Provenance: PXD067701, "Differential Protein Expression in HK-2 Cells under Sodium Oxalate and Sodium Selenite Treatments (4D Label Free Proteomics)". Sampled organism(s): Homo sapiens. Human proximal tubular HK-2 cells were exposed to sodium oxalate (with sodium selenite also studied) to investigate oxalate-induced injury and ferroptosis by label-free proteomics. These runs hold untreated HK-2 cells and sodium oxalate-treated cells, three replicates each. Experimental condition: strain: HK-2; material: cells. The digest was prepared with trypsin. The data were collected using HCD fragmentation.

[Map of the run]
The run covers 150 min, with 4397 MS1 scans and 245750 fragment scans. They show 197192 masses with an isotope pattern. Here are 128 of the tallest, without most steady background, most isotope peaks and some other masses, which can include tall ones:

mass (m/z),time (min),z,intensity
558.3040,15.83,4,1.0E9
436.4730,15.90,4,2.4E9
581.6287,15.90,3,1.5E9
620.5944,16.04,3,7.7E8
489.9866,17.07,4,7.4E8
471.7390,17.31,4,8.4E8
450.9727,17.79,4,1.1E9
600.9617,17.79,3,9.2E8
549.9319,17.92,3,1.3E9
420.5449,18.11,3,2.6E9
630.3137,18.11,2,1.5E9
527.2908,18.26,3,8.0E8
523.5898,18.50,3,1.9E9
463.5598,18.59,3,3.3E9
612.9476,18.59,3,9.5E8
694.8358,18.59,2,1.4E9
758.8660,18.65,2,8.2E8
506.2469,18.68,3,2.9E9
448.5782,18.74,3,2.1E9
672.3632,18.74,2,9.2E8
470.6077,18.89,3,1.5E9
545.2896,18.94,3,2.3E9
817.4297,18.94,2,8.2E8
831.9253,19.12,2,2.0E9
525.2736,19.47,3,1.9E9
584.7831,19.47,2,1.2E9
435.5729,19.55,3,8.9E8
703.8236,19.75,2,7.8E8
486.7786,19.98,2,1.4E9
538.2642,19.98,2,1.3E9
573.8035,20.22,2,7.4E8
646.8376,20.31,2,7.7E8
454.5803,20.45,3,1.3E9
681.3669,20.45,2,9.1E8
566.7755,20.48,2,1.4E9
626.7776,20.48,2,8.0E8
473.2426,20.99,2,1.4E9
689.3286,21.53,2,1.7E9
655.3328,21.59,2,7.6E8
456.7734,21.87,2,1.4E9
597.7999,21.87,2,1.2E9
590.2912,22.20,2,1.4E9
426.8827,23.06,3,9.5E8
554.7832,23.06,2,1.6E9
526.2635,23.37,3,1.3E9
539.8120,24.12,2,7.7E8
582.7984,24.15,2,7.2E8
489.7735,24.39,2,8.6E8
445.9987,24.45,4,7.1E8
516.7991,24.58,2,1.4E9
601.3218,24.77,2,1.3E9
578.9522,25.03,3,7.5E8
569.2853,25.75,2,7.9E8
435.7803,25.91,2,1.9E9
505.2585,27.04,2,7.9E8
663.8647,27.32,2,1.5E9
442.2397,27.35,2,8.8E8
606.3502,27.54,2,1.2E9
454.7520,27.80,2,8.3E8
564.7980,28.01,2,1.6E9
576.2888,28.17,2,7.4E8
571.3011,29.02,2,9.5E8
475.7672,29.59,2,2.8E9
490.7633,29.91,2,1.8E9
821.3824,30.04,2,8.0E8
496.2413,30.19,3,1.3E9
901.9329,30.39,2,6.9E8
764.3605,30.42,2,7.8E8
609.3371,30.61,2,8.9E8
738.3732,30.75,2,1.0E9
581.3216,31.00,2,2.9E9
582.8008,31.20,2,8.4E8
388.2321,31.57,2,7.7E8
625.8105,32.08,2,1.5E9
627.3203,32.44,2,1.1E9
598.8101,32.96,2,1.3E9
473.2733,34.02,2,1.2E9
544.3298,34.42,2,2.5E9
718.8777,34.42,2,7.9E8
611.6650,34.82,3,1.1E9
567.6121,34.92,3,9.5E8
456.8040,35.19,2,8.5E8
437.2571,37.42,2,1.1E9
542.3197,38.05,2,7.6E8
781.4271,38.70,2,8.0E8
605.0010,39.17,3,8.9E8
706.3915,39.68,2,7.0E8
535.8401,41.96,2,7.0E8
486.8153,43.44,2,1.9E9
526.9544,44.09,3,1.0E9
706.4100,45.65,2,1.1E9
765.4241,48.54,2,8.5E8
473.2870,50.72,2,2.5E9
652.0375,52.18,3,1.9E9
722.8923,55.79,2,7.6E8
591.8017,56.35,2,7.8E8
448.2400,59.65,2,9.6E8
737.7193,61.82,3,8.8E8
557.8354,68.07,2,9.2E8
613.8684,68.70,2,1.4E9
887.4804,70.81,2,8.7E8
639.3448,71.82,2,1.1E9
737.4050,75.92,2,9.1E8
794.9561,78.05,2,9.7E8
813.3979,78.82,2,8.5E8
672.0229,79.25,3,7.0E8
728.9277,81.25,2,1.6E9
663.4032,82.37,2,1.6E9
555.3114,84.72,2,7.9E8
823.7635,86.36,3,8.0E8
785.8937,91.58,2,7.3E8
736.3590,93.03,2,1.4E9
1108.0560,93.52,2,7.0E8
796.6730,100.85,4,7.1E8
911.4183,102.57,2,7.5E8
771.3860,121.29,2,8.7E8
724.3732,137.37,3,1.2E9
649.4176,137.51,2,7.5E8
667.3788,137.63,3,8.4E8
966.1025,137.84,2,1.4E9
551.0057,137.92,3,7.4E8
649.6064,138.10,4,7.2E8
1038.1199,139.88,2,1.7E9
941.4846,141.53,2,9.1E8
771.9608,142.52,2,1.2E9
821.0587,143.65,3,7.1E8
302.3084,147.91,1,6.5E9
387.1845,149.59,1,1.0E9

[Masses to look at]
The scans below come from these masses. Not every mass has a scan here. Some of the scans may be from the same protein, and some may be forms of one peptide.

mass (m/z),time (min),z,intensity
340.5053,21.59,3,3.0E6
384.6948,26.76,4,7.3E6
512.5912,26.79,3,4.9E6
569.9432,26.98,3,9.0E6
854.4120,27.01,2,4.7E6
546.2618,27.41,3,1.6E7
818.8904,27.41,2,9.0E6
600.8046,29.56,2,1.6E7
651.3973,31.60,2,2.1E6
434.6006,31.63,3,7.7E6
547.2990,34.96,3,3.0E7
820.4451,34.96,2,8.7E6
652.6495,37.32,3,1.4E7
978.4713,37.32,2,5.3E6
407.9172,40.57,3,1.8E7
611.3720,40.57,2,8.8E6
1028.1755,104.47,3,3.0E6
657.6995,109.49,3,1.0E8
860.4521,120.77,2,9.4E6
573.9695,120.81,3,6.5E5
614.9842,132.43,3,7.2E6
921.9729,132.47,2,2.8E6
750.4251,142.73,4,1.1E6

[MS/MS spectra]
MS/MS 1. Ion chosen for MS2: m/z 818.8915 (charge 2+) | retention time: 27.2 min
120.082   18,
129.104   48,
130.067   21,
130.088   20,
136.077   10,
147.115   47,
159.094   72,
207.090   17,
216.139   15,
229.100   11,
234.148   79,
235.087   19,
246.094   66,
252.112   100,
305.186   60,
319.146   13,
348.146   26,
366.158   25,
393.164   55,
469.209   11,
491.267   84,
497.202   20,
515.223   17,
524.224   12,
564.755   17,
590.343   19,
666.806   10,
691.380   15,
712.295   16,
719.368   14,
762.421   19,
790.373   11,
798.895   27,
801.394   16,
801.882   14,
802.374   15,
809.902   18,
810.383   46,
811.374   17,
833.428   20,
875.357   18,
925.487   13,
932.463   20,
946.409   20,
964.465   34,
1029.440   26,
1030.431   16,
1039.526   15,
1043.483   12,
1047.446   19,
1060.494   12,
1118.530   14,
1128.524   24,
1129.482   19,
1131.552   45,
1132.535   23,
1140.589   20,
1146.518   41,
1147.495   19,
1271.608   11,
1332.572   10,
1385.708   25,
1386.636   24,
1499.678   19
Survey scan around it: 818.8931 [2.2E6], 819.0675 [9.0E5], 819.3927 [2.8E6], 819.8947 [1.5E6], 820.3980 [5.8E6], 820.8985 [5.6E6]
Possible sequences:
1. HNNMTNYATVWASK | 99%
Protein: ATP-dependent RNA helicase A (DHX9, Q08211)
Ion assignments:
129.104,y1-H2O
130.088,y1-NH3
136.077,Y immonium
147.115,y1
159.094,W immonium
216.139,y2-H2O
234.148,y2
235.087,b2-NH3
246.094,internal NM
252.112,b2
305.186,y3
348.146,b3-H2O
366.158,b3
491.267,y4
497.202,b4
515.223,b9-H2O 2+
524.224,b9 2+
564.755,b10-H2O 2+
590.343,y5
666.806,b11 2+
691.380,y6
712.295,b6
762.421,y7
810.383,p-NH3 2+
875.357,b7
925.487,y8
946.409,b8
1029.440,b9-H2O
1030.431,b9-NH3
1039.526,y9
1047.446,b9
1128.524,b10-H2O
1129.482,b10-NH3
1140.589,y10
1146.518,b10
1271.608,y11
1332.572,b11

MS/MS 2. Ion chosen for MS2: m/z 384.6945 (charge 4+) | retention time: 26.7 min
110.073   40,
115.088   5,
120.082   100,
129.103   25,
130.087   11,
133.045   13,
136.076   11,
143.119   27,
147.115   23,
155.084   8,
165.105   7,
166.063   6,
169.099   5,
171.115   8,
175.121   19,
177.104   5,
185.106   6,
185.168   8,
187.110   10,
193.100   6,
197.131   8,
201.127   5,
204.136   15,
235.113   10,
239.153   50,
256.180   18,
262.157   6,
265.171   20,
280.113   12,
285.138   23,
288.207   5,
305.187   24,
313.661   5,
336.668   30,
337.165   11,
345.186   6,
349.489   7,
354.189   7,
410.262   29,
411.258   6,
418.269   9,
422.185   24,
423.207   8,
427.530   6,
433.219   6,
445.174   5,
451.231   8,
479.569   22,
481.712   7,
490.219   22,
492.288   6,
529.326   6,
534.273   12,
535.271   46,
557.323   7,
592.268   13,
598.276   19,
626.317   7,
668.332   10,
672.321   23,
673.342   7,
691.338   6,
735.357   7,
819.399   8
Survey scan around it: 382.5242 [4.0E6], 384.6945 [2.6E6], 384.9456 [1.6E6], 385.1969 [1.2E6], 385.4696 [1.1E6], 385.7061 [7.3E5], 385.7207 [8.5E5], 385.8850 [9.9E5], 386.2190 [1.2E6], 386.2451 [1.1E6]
Possible sequences:
1. VRPGFC(cam)FHLC(cam)SR | 99%
Protein: ATP-dependent RNA helicase A (DHX9, Q08211)
Ion assignments:
110.073,H immonium
120.082,F immonium
133.045,C(cam) immonium
155.084,internal PG
175.121,y1
239.153,b2-NH3
256.180,b2
262.157,y2
285.138,internal FH
336.668,y5 2+
422.185,y3
427.530,y10 3+
479.569,y11 3+
481.712,y7-NH3 2+
490.219,y7 2+
529.326,a5
535.271,y4
557.323,b5
592.268,y9 2+
819.399,y6

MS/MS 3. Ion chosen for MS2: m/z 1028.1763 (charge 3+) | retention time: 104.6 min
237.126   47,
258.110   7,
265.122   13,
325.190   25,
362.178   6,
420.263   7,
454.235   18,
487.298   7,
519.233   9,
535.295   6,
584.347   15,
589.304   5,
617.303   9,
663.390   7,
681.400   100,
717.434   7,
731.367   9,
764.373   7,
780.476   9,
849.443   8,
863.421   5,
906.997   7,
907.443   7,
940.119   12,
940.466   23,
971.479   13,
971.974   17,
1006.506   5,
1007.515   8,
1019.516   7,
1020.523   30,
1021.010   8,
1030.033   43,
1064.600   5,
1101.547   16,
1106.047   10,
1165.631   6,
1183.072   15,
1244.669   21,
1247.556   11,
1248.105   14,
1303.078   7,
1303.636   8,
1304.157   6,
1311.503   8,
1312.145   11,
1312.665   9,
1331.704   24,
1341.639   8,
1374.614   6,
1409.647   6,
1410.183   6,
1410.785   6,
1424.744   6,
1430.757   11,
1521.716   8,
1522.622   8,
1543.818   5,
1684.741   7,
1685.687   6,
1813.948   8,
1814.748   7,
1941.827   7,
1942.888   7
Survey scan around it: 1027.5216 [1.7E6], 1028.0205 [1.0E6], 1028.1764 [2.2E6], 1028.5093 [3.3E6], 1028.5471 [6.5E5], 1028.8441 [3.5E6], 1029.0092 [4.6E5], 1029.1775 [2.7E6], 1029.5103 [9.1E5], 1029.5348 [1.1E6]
Possible sequences:
1. TYPVQEYFLEDC(cam)IQMTHFVPPPKDK | 99%
Protein: ATP-dependent RNA helicase A (DHX9, Q08211)
Ion assignments:
237.126,a2
265.122,b2
325.190,internal PVQ
362.178,b3
420.263,internal PPPK
454.235,internal PVQE
487.298,y4
535.295,internal PPPKD
584.347,y5
589.304,b5
617.303,internal PVQEY
663.390,y6-H2O
681.400,y6
764.373,internal PVQEYF
780.476,y7
849.443,y14 2+
971.479,y16 2+
971.974,y16 2+ isotope
1019.516,y17-NH3 2+
1064.600,y9
1101.547,y18 2+
1165.631,y10
1183.072,y19 2+
1424.744,y12

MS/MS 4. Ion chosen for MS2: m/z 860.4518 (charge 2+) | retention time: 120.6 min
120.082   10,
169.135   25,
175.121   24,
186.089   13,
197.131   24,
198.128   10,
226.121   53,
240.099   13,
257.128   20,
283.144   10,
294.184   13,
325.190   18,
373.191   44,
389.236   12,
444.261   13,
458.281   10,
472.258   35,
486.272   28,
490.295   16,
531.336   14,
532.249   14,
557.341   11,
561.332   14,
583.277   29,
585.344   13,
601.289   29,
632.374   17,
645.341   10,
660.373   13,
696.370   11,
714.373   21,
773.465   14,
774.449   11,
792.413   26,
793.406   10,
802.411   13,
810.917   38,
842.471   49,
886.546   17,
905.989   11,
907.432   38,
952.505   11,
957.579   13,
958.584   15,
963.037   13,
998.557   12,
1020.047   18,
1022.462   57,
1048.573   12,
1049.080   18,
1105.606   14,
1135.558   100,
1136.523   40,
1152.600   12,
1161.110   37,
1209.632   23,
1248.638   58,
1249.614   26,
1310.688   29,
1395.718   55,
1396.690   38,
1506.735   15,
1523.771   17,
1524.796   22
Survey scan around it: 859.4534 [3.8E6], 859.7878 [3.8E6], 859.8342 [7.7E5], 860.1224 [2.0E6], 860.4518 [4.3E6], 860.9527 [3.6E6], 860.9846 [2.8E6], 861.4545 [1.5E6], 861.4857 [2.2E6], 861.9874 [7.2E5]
Possible sequences:
1. VPQFILDDFIQNDR | 99%
Protein: ATP-dependent RNA helicase A (DHX9, Q08211)
Ion assignments:
120.082,F immonium
169.135,a2
175.121,y1
197.131,b2
325.190,b3
373.191,internal PQF
472.258,b4
532.249,y4
585.344,b5
645.341,y5
792.413,y6
802.411,y13-NH3 2+
810.917,y13 2+
907.432,y7
1022.462,y8
1135.558,y9
1248.638,y10
1395.718,y11
1506.735,y12-NH3
1523.771,y12

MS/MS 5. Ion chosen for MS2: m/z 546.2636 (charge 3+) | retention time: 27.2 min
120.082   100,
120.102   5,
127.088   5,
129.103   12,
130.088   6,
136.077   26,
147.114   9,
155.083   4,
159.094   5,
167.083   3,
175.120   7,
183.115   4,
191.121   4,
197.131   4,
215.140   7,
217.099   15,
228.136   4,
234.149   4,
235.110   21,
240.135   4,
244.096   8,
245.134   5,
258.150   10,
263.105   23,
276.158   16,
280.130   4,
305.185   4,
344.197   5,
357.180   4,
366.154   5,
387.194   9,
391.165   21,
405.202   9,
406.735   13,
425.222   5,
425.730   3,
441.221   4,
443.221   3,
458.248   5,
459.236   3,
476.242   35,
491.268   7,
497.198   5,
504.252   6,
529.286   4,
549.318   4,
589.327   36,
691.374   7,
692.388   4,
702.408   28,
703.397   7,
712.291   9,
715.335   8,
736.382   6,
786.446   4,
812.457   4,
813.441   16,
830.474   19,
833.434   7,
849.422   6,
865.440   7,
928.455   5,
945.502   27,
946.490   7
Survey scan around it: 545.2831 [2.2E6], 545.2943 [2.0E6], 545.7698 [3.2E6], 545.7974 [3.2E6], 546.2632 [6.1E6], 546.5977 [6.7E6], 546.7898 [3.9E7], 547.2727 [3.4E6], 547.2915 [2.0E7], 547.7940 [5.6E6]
The same neutral mass as scan 1, at another charge and at about the same time. Recurring here: scan 1's b3, b4, b6, y1, y2, y3 and y4.
Possible sequences:
1. HNNMTNYATVWASK | 90%
Protein: ATP-dependent RNA helicase A (DHX9, Q08211)
Ion assignments:
129.103,y1-H2O
130.088,y1-NH3
136.077,Y immonium
147.114,y1
159.094,W immonium
234.149,y2
305.185,y3
366.154,b3
491.268,y4
497.198,b4
712.291,b6

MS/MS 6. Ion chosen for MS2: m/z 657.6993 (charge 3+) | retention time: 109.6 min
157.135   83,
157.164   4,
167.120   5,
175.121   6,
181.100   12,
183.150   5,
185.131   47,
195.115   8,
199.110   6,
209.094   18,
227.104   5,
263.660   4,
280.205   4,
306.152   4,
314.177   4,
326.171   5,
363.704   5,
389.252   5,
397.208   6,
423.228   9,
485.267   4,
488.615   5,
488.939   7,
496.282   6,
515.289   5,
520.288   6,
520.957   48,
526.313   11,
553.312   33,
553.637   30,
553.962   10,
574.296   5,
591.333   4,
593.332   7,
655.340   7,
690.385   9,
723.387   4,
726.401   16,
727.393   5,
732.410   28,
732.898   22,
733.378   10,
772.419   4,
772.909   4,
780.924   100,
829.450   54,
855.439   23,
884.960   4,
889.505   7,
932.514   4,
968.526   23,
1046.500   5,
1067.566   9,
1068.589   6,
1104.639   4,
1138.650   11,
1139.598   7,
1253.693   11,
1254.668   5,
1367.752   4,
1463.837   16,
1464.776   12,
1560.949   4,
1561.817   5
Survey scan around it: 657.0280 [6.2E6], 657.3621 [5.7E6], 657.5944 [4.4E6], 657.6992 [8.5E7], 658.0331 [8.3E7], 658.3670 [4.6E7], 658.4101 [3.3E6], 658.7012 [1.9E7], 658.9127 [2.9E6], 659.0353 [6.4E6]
Possible sequences:
1. AIEPPPLDAVIEAEHTLR | 99%
Protein: ATP-dependent RNA helicase A (DHX9, Q08211)
Ion assignments:
157.135,a2
167.120,b2-H2O
175.121,y1
185.131,b2
195.115,internal PP
199.110,internal EP-CO
209.094,internal EP-H2O
227.104,internal EP
263.660,y4 2+
314.177,b3
326.171,internal PLD
363.704,y6 2+
389.252,y3
423.228,internal PPLD
496.282,internal PLDAV
526.313,y4
593.332,internal PPLDAV
655.340,y5
723.387,y13-H2O 2+
726.401,y6
732.410,y13 2+
772.419,y14-NH3 2+
780.924,y14 2+
829.450,y15 2+
855.439,y7
884.960,y16-H2O 2+
968.526,y8
1067.566,y9
1138.650,y10

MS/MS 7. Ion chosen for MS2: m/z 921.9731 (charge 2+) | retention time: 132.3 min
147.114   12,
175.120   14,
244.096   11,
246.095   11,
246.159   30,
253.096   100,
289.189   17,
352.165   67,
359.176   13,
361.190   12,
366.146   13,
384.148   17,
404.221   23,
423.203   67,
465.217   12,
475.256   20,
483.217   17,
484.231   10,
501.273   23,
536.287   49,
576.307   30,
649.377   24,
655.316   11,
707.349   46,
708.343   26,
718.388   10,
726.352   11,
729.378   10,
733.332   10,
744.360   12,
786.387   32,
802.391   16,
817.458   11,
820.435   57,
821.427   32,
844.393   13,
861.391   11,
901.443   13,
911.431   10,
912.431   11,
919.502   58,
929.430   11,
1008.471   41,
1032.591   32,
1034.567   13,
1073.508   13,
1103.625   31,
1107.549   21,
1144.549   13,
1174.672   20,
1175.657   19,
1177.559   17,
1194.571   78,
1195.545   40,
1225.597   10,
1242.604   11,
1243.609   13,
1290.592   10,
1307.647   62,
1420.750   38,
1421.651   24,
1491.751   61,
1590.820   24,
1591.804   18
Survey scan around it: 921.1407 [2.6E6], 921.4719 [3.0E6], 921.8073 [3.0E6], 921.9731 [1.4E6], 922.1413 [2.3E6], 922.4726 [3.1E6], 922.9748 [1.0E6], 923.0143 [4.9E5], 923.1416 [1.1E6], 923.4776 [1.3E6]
Possible sequences:
1. DHVALLSVFQAWDDAR | 99%
Protein: ATP-dependent RNA helicase A (DHX9, Q08211)
Ion assignments:
175.120,y1
246.159,y2
253.096,b2
352.165,b3
361.190,y3
423.203,b4
536.287,b5
649.377,b6
718.388,b7-H2O
733.332,y6
817.458,b8-H2O
861.391,y7
1008.471,y8
1107.549,y9
1177.559,y10-NH3
1194.571,y10
1307.647,y11
1420.750,y12
1491.751,y13
1590.820,y14

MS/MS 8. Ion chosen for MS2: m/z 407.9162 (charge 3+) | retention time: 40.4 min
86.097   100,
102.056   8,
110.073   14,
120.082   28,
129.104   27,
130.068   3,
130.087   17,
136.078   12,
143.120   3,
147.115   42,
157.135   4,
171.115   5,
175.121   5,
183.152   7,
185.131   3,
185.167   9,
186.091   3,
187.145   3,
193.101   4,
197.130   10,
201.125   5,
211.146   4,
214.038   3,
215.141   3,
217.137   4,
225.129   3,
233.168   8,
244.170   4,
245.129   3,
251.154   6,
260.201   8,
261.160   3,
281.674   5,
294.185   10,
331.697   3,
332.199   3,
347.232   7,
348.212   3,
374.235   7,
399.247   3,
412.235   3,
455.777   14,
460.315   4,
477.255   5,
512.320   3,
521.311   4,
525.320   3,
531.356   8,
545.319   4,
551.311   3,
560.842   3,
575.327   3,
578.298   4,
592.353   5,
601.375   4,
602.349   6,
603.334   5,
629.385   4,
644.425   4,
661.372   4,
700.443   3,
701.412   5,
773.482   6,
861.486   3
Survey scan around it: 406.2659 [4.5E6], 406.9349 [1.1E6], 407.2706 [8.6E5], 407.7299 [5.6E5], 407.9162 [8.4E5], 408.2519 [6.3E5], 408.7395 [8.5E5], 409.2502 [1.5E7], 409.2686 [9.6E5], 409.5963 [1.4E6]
Possible sequences:
1. TPLHEIALSIK | 99%
Protein: ATP-dependent RNA helicase A (DHX9, Q08211)
Ion assignments:
86.097,L/I immonium
102.056,E immonium
110.073,H immonium
129.104,y1-H2O
130.087,y1-NH3
147.115,y1
157.135,internal IA-CO
171.115,a2
183.152,internal PL-CO
185.131,internal IA
201.125,internal LS
211.146,internal PL
225.129,b4 2+
251.154,internal LH
260.201,y2
294.185,b3-H2O
347.232,y3
374.235,y10 3+
455.777,y8 2+
460.315,y4
512.320,y9 2+
531.356,y5
560.842,y10 2+
578.298,b5
644.425,y6
661.372,internal PLHEIA
773.482,y7

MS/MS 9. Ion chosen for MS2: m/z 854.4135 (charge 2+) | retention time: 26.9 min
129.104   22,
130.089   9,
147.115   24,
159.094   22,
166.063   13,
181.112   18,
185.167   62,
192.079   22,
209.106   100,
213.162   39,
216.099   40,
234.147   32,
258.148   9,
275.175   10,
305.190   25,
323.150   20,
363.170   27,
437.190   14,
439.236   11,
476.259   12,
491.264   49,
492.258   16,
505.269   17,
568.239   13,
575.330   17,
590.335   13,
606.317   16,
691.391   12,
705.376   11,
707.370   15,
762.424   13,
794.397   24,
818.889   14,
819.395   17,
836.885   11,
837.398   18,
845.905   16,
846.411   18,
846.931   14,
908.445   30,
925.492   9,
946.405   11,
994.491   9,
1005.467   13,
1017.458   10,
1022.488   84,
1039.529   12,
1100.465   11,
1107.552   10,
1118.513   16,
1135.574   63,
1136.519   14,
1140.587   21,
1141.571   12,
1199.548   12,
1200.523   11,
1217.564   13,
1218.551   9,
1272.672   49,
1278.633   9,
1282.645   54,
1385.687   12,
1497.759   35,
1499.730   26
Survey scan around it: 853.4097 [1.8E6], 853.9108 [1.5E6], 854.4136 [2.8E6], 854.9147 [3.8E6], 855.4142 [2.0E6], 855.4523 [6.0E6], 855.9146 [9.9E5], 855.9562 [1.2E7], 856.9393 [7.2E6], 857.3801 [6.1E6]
Relative to scan 5, the neutral mass is about 71.04 Da heavier. Recurring here: that scan's y1, y2, y3 and y4. Shifted by that mass: scan 5's b3 to 437.190 (b4 here), b4 to 568.239 (b5 here).
Possible sequences:
1. AHNNMTNYATVWASK | 99%
Protein: ATP-dependent RNA helicase A (DHX9, Q08211)
Ion assignments:
129.104,y1-H2O
130.089,y1-NH3
147.115,y1
159.094,W immonium
181.112,a2
209.106,b2
234.147,y2
305.190,y3
323.150,b3
437.190,b4
491.264,y4
568.239,b5
590.335,y5
691.391,y6
762.424,y7
818.889,y14 2+
819.395,y14 2+ isotope
845.905,p-NH3 2+
846.411,p-NH3 2+ isotope
908.445,y8-NH3
925.492,y8
946.405,b8
1022.488,y9-NH3
1039.529,y9
1100.465,b10-H2O
1140.587,y10
1199.548,b11-H2O
1200.523,b11-NH3
1217.564,b11
1385.687,y12
1499.730,y13

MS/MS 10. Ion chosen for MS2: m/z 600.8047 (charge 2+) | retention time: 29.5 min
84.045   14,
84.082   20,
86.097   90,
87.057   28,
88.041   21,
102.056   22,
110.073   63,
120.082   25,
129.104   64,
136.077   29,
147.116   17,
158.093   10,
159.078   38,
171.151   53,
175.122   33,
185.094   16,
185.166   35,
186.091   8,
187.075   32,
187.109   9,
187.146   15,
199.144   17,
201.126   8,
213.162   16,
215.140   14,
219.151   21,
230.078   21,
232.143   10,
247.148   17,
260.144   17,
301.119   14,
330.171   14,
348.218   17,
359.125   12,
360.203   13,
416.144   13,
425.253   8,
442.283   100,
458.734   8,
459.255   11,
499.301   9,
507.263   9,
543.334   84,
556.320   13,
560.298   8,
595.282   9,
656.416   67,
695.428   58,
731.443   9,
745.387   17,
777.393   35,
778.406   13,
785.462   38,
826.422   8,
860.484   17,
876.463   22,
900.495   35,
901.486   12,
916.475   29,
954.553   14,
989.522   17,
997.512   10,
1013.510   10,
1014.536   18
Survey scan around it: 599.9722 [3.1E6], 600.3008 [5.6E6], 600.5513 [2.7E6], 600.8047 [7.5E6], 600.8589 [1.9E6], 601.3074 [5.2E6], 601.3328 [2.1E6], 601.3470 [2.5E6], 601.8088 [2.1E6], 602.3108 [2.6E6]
Possible sequences:
1. DANDELTPLGR | 99%
Protein: ATP-dependent RNA helicase A (DHX9, Q08211)
Ion assignments:
84.045,E-H2O immonium
86.097,L/I immonium
87.057,N immonium
88.041,a1
102.056,E immonium
158.093,y1-NH3
159.078,a2
175.122,y1
187.075,b2
232.143,y2
301.119,b3
359.125,internal NDE
416.144,b4
425.253,y4-NH3
442.283,y4
543.334,y5
656.416,y6
785.462,y7
900.495,y8
997.512,y9-NH3
1014.536,y9

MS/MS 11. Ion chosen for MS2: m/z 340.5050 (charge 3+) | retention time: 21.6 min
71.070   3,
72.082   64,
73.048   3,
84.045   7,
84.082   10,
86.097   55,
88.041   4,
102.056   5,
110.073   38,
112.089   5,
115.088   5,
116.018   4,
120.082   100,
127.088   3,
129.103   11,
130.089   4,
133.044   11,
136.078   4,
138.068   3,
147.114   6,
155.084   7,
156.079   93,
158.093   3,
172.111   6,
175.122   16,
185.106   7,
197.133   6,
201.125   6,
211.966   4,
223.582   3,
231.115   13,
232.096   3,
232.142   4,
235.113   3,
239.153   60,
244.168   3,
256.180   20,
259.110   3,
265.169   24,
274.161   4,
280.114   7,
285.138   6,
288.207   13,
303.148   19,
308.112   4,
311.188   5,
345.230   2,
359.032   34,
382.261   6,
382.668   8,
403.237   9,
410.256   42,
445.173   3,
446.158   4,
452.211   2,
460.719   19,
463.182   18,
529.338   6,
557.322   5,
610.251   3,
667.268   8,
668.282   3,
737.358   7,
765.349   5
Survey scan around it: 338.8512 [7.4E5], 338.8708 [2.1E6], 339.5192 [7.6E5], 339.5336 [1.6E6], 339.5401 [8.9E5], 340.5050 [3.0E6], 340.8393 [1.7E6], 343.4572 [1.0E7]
Against scan 2, the neutral mass is about 516.26 Da lighter. Shared peaks include scan 2's b2 and b5. Shifted by that mass, divided by the ion's charge: that scan's y6 to 303.148 (y2 here), y7 2+ to 232.096 (y3 2+ here).
Possible sequences:
1. VRPGFC(cam)FH | 99%
Protein: ATP-dependent RNA helicase A (DHX9, Q08211)
Ion assignments:
72.082,V immonium
110.073,H immonium
112.089,R-NH3 immonium
120.082,F immonium
127.088,internal PG-CO
133.044,C(cam) immonium
138.068,y1-H2O
155.084,internal PG
156.079,y1
232.096,y3 2+
239.153,b2-NH3
256.180,b2
280.114,internal FC(cam)-CO
285.138,y2-H2O
303.148,y2
308.112,internal FC(cam)
311.188,internal RPG
382.261,a4
382.668,y6 2+
410.256,b4
445.173,y3-H2O
460.719,y7 2+
463.182,y3
557.322,b5
610.251,y4
667.268,y5

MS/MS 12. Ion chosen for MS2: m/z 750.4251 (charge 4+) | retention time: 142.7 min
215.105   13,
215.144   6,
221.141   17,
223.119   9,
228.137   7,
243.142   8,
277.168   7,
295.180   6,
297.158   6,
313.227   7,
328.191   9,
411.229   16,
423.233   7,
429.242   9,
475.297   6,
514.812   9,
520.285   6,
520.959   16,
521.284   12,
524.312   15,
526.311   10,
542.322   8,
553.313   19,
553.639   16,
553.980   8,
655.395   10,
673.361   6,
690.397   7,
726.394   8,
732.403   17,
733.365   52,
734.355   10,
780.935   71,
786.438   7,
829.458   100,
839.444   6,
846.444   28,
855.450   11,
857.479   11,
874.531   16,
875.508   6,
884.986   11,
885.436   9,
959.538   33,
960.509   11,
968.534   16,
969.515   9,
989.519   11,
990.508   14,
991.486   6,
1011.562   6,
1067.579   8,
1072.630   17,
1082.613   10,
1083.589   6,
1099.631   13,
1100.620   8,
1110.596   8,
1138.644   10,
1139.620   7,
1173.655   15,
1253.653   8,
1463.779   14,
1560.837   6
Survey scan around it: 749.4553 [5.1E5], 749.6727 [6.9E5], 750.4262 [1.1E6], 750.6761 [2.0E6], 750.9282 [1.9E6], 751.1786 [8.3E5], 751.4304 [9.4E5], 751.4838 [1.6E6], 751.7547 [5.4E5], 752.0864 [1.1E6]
Against scan 6, this peptide measures about 1027.60 Da heavier. The peaks in common include that scan's y6, y7, y8, y9, y10, y13 2+, y14 2+ and y15 2+.
Possible sequences:
1. LGGIGQFLAK(carb)AIEPPPLDAVIEAEHTLR | 85%
Protein: ATP-dependent RNA helicase A (DHX9, Q08211)
Ion assignments:
228.137,b3
411.229,internal AIEP
520.959,y14 3+
526.311,y4
553.313,y15 3+
673.361,b7
726.394,y6
732.403,y13 2+
780.935,y14 2+
786.438,b8
829.458,y15 2+
855.450,y7
857.479,b9
884.986,y16-H2O 2+
968.534,y8
1011.562,b10-NH3
1067.579,y9
1072.630,b21 2+
1082.613,b11-NH3
1099.631,b11
1138.644,y10
1253.653,y11
1463.779,y13
1560.837,y14

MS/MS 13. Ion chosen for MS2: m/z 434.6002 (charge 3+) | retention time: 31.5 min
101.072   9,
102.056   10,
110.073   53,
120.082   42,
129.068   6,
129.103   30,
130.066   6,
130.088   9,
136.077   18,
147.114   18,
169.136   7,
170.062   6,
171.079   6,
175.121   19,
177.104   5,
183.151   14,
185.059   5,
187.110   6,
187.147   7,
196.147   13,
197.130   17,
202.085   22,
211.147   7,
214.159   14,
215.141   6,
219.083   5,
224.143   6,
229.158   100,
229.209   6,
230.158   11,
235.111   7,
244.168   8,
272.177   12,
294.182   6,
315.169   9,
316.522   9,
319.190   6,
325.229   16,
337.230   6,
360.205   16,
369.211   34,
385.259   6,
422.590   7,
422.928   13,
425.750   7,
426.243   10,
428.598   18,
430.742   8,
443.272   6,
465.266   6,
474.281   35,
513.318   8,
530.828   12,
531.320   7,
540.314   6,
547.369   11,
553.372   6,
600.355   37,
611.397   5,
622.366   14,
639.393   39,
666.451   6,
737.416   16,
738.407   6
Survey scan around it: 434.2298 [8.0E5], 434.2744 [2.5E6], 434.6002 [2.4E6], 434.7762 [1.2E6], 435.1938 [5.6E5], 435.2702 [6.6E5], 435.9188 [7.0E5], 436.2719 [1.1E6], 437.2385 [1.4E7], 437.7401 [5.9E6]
Possible sequences:
1. QILPLHSQIPR | 99%
Protein: ATP-dependent RNA helicase A (DHX9, Q08211)
Ion assignments:
101.072,a1
110.073,H immonium
175.121,y1
214.159,a2
224.143,b2-H2O
272.177,y2
316.522,y8 3+
337.230,b3-H2O
360.205,y6-H2O 2+
369.211,y6 2+
385.259,y3
425.750,y7 2+
426.243,internal SQIP
428.598,p-H2O 3+
465.266,y8-H2O 2+
474.281,y8 2+
513.318,y4
530.828,y9 2+
547.369,b5-H2O
600.355,y5
737.416,y6

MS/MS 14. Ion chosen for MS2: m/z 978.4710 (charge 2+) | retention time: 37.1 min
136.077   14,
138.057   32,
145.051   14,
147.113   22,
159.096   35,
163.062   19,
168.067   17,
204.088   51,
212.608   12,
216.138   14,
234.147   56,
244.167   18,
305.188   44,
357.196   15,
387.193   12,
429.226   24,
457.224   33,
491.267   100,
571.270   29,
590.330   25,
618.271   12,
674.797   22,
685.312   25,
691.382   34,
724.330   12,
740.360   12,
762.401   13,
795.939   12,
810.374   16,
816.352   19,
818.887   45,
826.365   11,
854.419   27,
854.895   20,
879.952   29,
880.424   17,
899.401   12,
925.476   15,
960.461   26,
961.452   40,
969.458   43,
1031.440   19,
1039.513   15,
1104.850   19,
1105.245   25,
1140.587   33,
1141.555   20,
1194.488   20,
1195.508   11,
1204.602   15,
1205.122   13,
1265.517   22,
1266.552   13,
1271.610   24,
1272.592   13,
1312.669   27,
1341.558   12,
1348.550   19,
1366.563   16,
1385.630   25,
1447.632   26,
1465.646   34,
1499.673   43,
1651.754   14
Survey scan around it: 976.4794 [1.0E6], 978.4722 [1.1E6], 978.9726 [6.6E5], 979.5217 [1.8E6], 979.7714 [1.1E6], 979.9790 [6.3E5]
Relative to scan 9, the neutral mass is about 248.12 Da heavier. Shared peaks include scan 9's y3, y4, y5, y6, y8, y9, y10 and y14 2+. Shifted by that mass: scan 9's b2 to 457.224 (b4 here), b3 to 571.270 (b5 here), b4 to 685.312 (b6 here), b5 to 816.352 (b7 here).
Possible sequences:
1. FTAHNNMTNYATVWASK | 99%
Protein: ATP-dependent RNA helicase A (DHX9, Q08211)
Ion assignments:
136.077,Y immonium
147.113,y1
216.138,y2-H2O
234.147,y2
305.188,y3
357.196,internal VWA
429.226,a4
457.224,b4
491.267,y4
571.270,b5
590.330,y5
674.797,b12-H2O 2+
685.312,b6
691.382,y6
724.330,b13-H2O 2+
762.401,y7
810.374,y14-NH3 2+
816.352,b7
818.887,y14 2+
826.365,b14 2+
899.401,b8-H2O
925.476,y8
969.458,p-H2O 2+
1031.440,b9
1039.513,y9
1140.587,y10
1194.488,b10
1265.517,b11
1271.610,y11
1348.550,b12-H2O
1366.563,b12
1385.630,y12
1447.632,b13-H2O
1465.646,b13
1499.673,y13
1651.754,b14

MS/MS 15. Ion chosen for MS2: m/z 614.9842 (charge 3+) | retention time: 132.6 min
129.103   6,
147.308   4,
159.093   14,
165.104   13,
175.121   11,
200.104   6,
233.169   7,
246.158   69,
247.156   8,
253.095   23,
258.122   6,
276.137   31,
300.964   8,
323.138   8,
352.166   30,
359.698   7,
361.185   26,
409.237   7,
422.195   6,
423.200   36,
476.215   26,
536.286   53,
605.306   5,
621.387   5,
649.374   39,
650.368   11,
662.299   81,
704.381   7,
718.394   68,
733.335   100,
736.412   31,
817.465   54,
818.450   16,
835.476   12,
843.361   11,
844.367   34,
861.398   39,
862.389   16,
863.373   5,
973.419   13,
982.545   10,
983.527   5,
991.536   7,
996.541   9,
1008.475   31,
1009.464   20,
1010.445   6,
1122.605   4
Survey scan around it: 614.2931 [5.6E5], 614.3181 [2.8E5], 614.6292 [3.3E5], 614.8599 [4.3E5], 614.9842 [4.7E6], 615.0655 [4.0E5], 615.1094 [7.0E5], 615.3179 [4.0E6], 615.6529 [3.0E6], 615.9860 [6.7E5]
The same neutral mass as scan 7, in a different charge state and at about the same time. The peaks in common include scan 7's b5, b6, y1, y2, y3, y6, y7 and y8.
Possible sequences:
1. DHVALLSVFQAWDDAR | 99%
Protein: ATP-dependent RNA helicase A (DHX9, Q08211)
Ion assignments:
159.093,W immonium
175.121,y1
200.104,internal QA
246.158,y2
253.095,b2
276.137,internal FQ
323.138,y5-NH3 2+
352.166,b3
359.698,b7-H2O 2+
361.185,y3
409.237,b8-H2O 2+
422.195,y7-H2O 2+
423.200,b4
476.215,y4
536.286,b5
649.374,b6
662.299,y5
718.394,b7-H2O
733.335,y6
736.412,b7
817.465,b8-H2O
835.476,b8
844.367,y7-NH3
861.398,y7
982.545,b9
1008.475,y8

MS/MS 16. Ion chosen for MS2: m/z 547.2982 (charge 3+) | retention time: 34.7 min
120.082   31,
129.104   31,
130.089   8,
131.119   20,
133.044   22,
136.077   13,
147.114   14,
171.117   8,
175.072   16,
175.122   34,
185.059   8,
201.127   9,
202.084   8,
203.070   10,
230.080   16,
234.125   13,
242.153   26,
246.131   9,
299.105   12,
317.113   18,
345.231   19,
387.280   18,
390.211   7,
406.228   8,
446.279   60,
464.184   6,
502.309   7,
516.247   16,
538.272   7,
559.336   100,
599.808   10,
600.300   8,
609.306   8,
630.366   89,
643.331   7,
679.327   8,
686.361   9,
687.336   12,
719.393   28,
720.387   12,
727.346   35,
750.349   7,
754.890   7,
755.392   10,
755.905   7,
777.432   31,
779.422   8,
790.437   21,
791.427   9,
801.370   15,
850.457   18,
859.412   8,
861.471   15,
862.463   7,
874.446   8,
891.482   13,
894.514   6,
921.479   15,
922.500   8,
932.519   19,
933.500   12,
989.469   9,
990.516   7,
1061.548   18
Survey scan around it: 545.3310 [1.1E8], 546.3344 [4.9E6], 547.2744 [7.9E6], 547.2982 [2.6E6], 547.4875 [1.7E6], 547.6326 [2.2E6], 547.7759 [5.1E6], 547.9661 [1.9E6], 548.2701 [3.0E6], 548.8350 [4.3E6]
Possible sequences:
1. LQISHEAAAC(cam)ITGLR | 99%
Protein: ATP-dependent RNA helicase A (DHX9, Q08211)
Ion assignments:
133.044,C(cam) immonium
175.122,y1
242.153,b2
345.231,y3
390.211,b7 2+
446.279,y4
599.808,y11 2+
643.331,y12 2+
719.393,y6
754.890,y14-H2O 2+
755.392,y14-NH3 2+
779.422,b7
790.437,y7
850.457,b8
861.471,y8
921.479,b9
932.519,y9
1061.548,y10

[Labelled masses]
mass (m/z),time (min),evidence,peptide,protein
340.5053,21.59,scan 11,VRPGFC(cam)FH,DHX9
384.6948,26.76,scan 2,VRPGFC(cam)FHLC(cam)SR,DHX9
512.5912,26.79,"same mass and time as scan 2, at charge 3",VRPGFC(cam)FHLC(cam)SR,DHX9
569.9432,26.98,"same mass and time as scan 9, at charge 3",AHNNMTNYATVWASK,DHX9
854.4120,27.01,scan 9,AHNNMTNYATVWASK,DHX9
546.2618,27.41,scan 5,HNNMTNYATVWASK,DHX9
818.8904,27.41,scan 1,HNNMTNYATVWASK,DHX9
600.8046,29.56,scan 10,DANDELTPLGR,DHX9
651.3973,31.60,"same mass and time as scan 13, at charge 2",QILPLHSQIPR,DHX9
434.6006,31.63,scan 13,QILPLHSQIPR,DHX9
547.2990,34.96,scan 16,LQISHEAAAC(cam)ITGLR,DHX9
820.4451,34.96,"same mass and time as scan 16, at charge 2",LQISHEAAAC(cam)ITGLR,DHX9
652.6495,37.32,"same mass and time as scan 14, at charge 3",FTAHNNMTNYATVWASK,DHX9
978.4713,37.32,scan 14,FTAHNNMTNYATVWASK,DHX9
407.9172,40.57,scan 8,TPLHEIALSIK,DHX9
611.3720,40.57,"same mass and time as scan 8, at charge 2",TPLHEIALSIK,DHX9
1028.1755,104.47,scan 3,TYPVQEYFLEDC(cam)IQMTHFVPPPKDK,DHX9
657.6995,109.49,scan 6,AIEPPPLDAVIEAEHTLR,DHX9
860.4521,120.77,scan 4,VPQFILDDFIQNDR,DHX9
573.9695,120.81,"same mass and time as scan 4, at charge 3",VPQFILDDFIQNDR,DHX9
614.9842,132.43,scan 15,DHVALLSVFQAWDDAR,DHX9
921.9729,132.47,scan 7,DHVALLSVFQAWDDAR,DHX9
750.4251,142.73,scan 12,LGGIGQFLAK(carb)AIEPPPLDAVIEAEHTLR,DHX9

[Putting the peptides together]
- Scans 1, 2, 3, 4, 5, 6, 7, 8, 9, 10, 11, 12, 13, 14, 15 and 16: 14 peptides of ATP-dependent RNA helicase A (DHX9, Q08211). These scans cover residues 421-434, 567-591, 682-692, 739-755, 768-779, 796-806, 810-837, 843-853, 914-929 and 1090-1104 of its 1270 residues.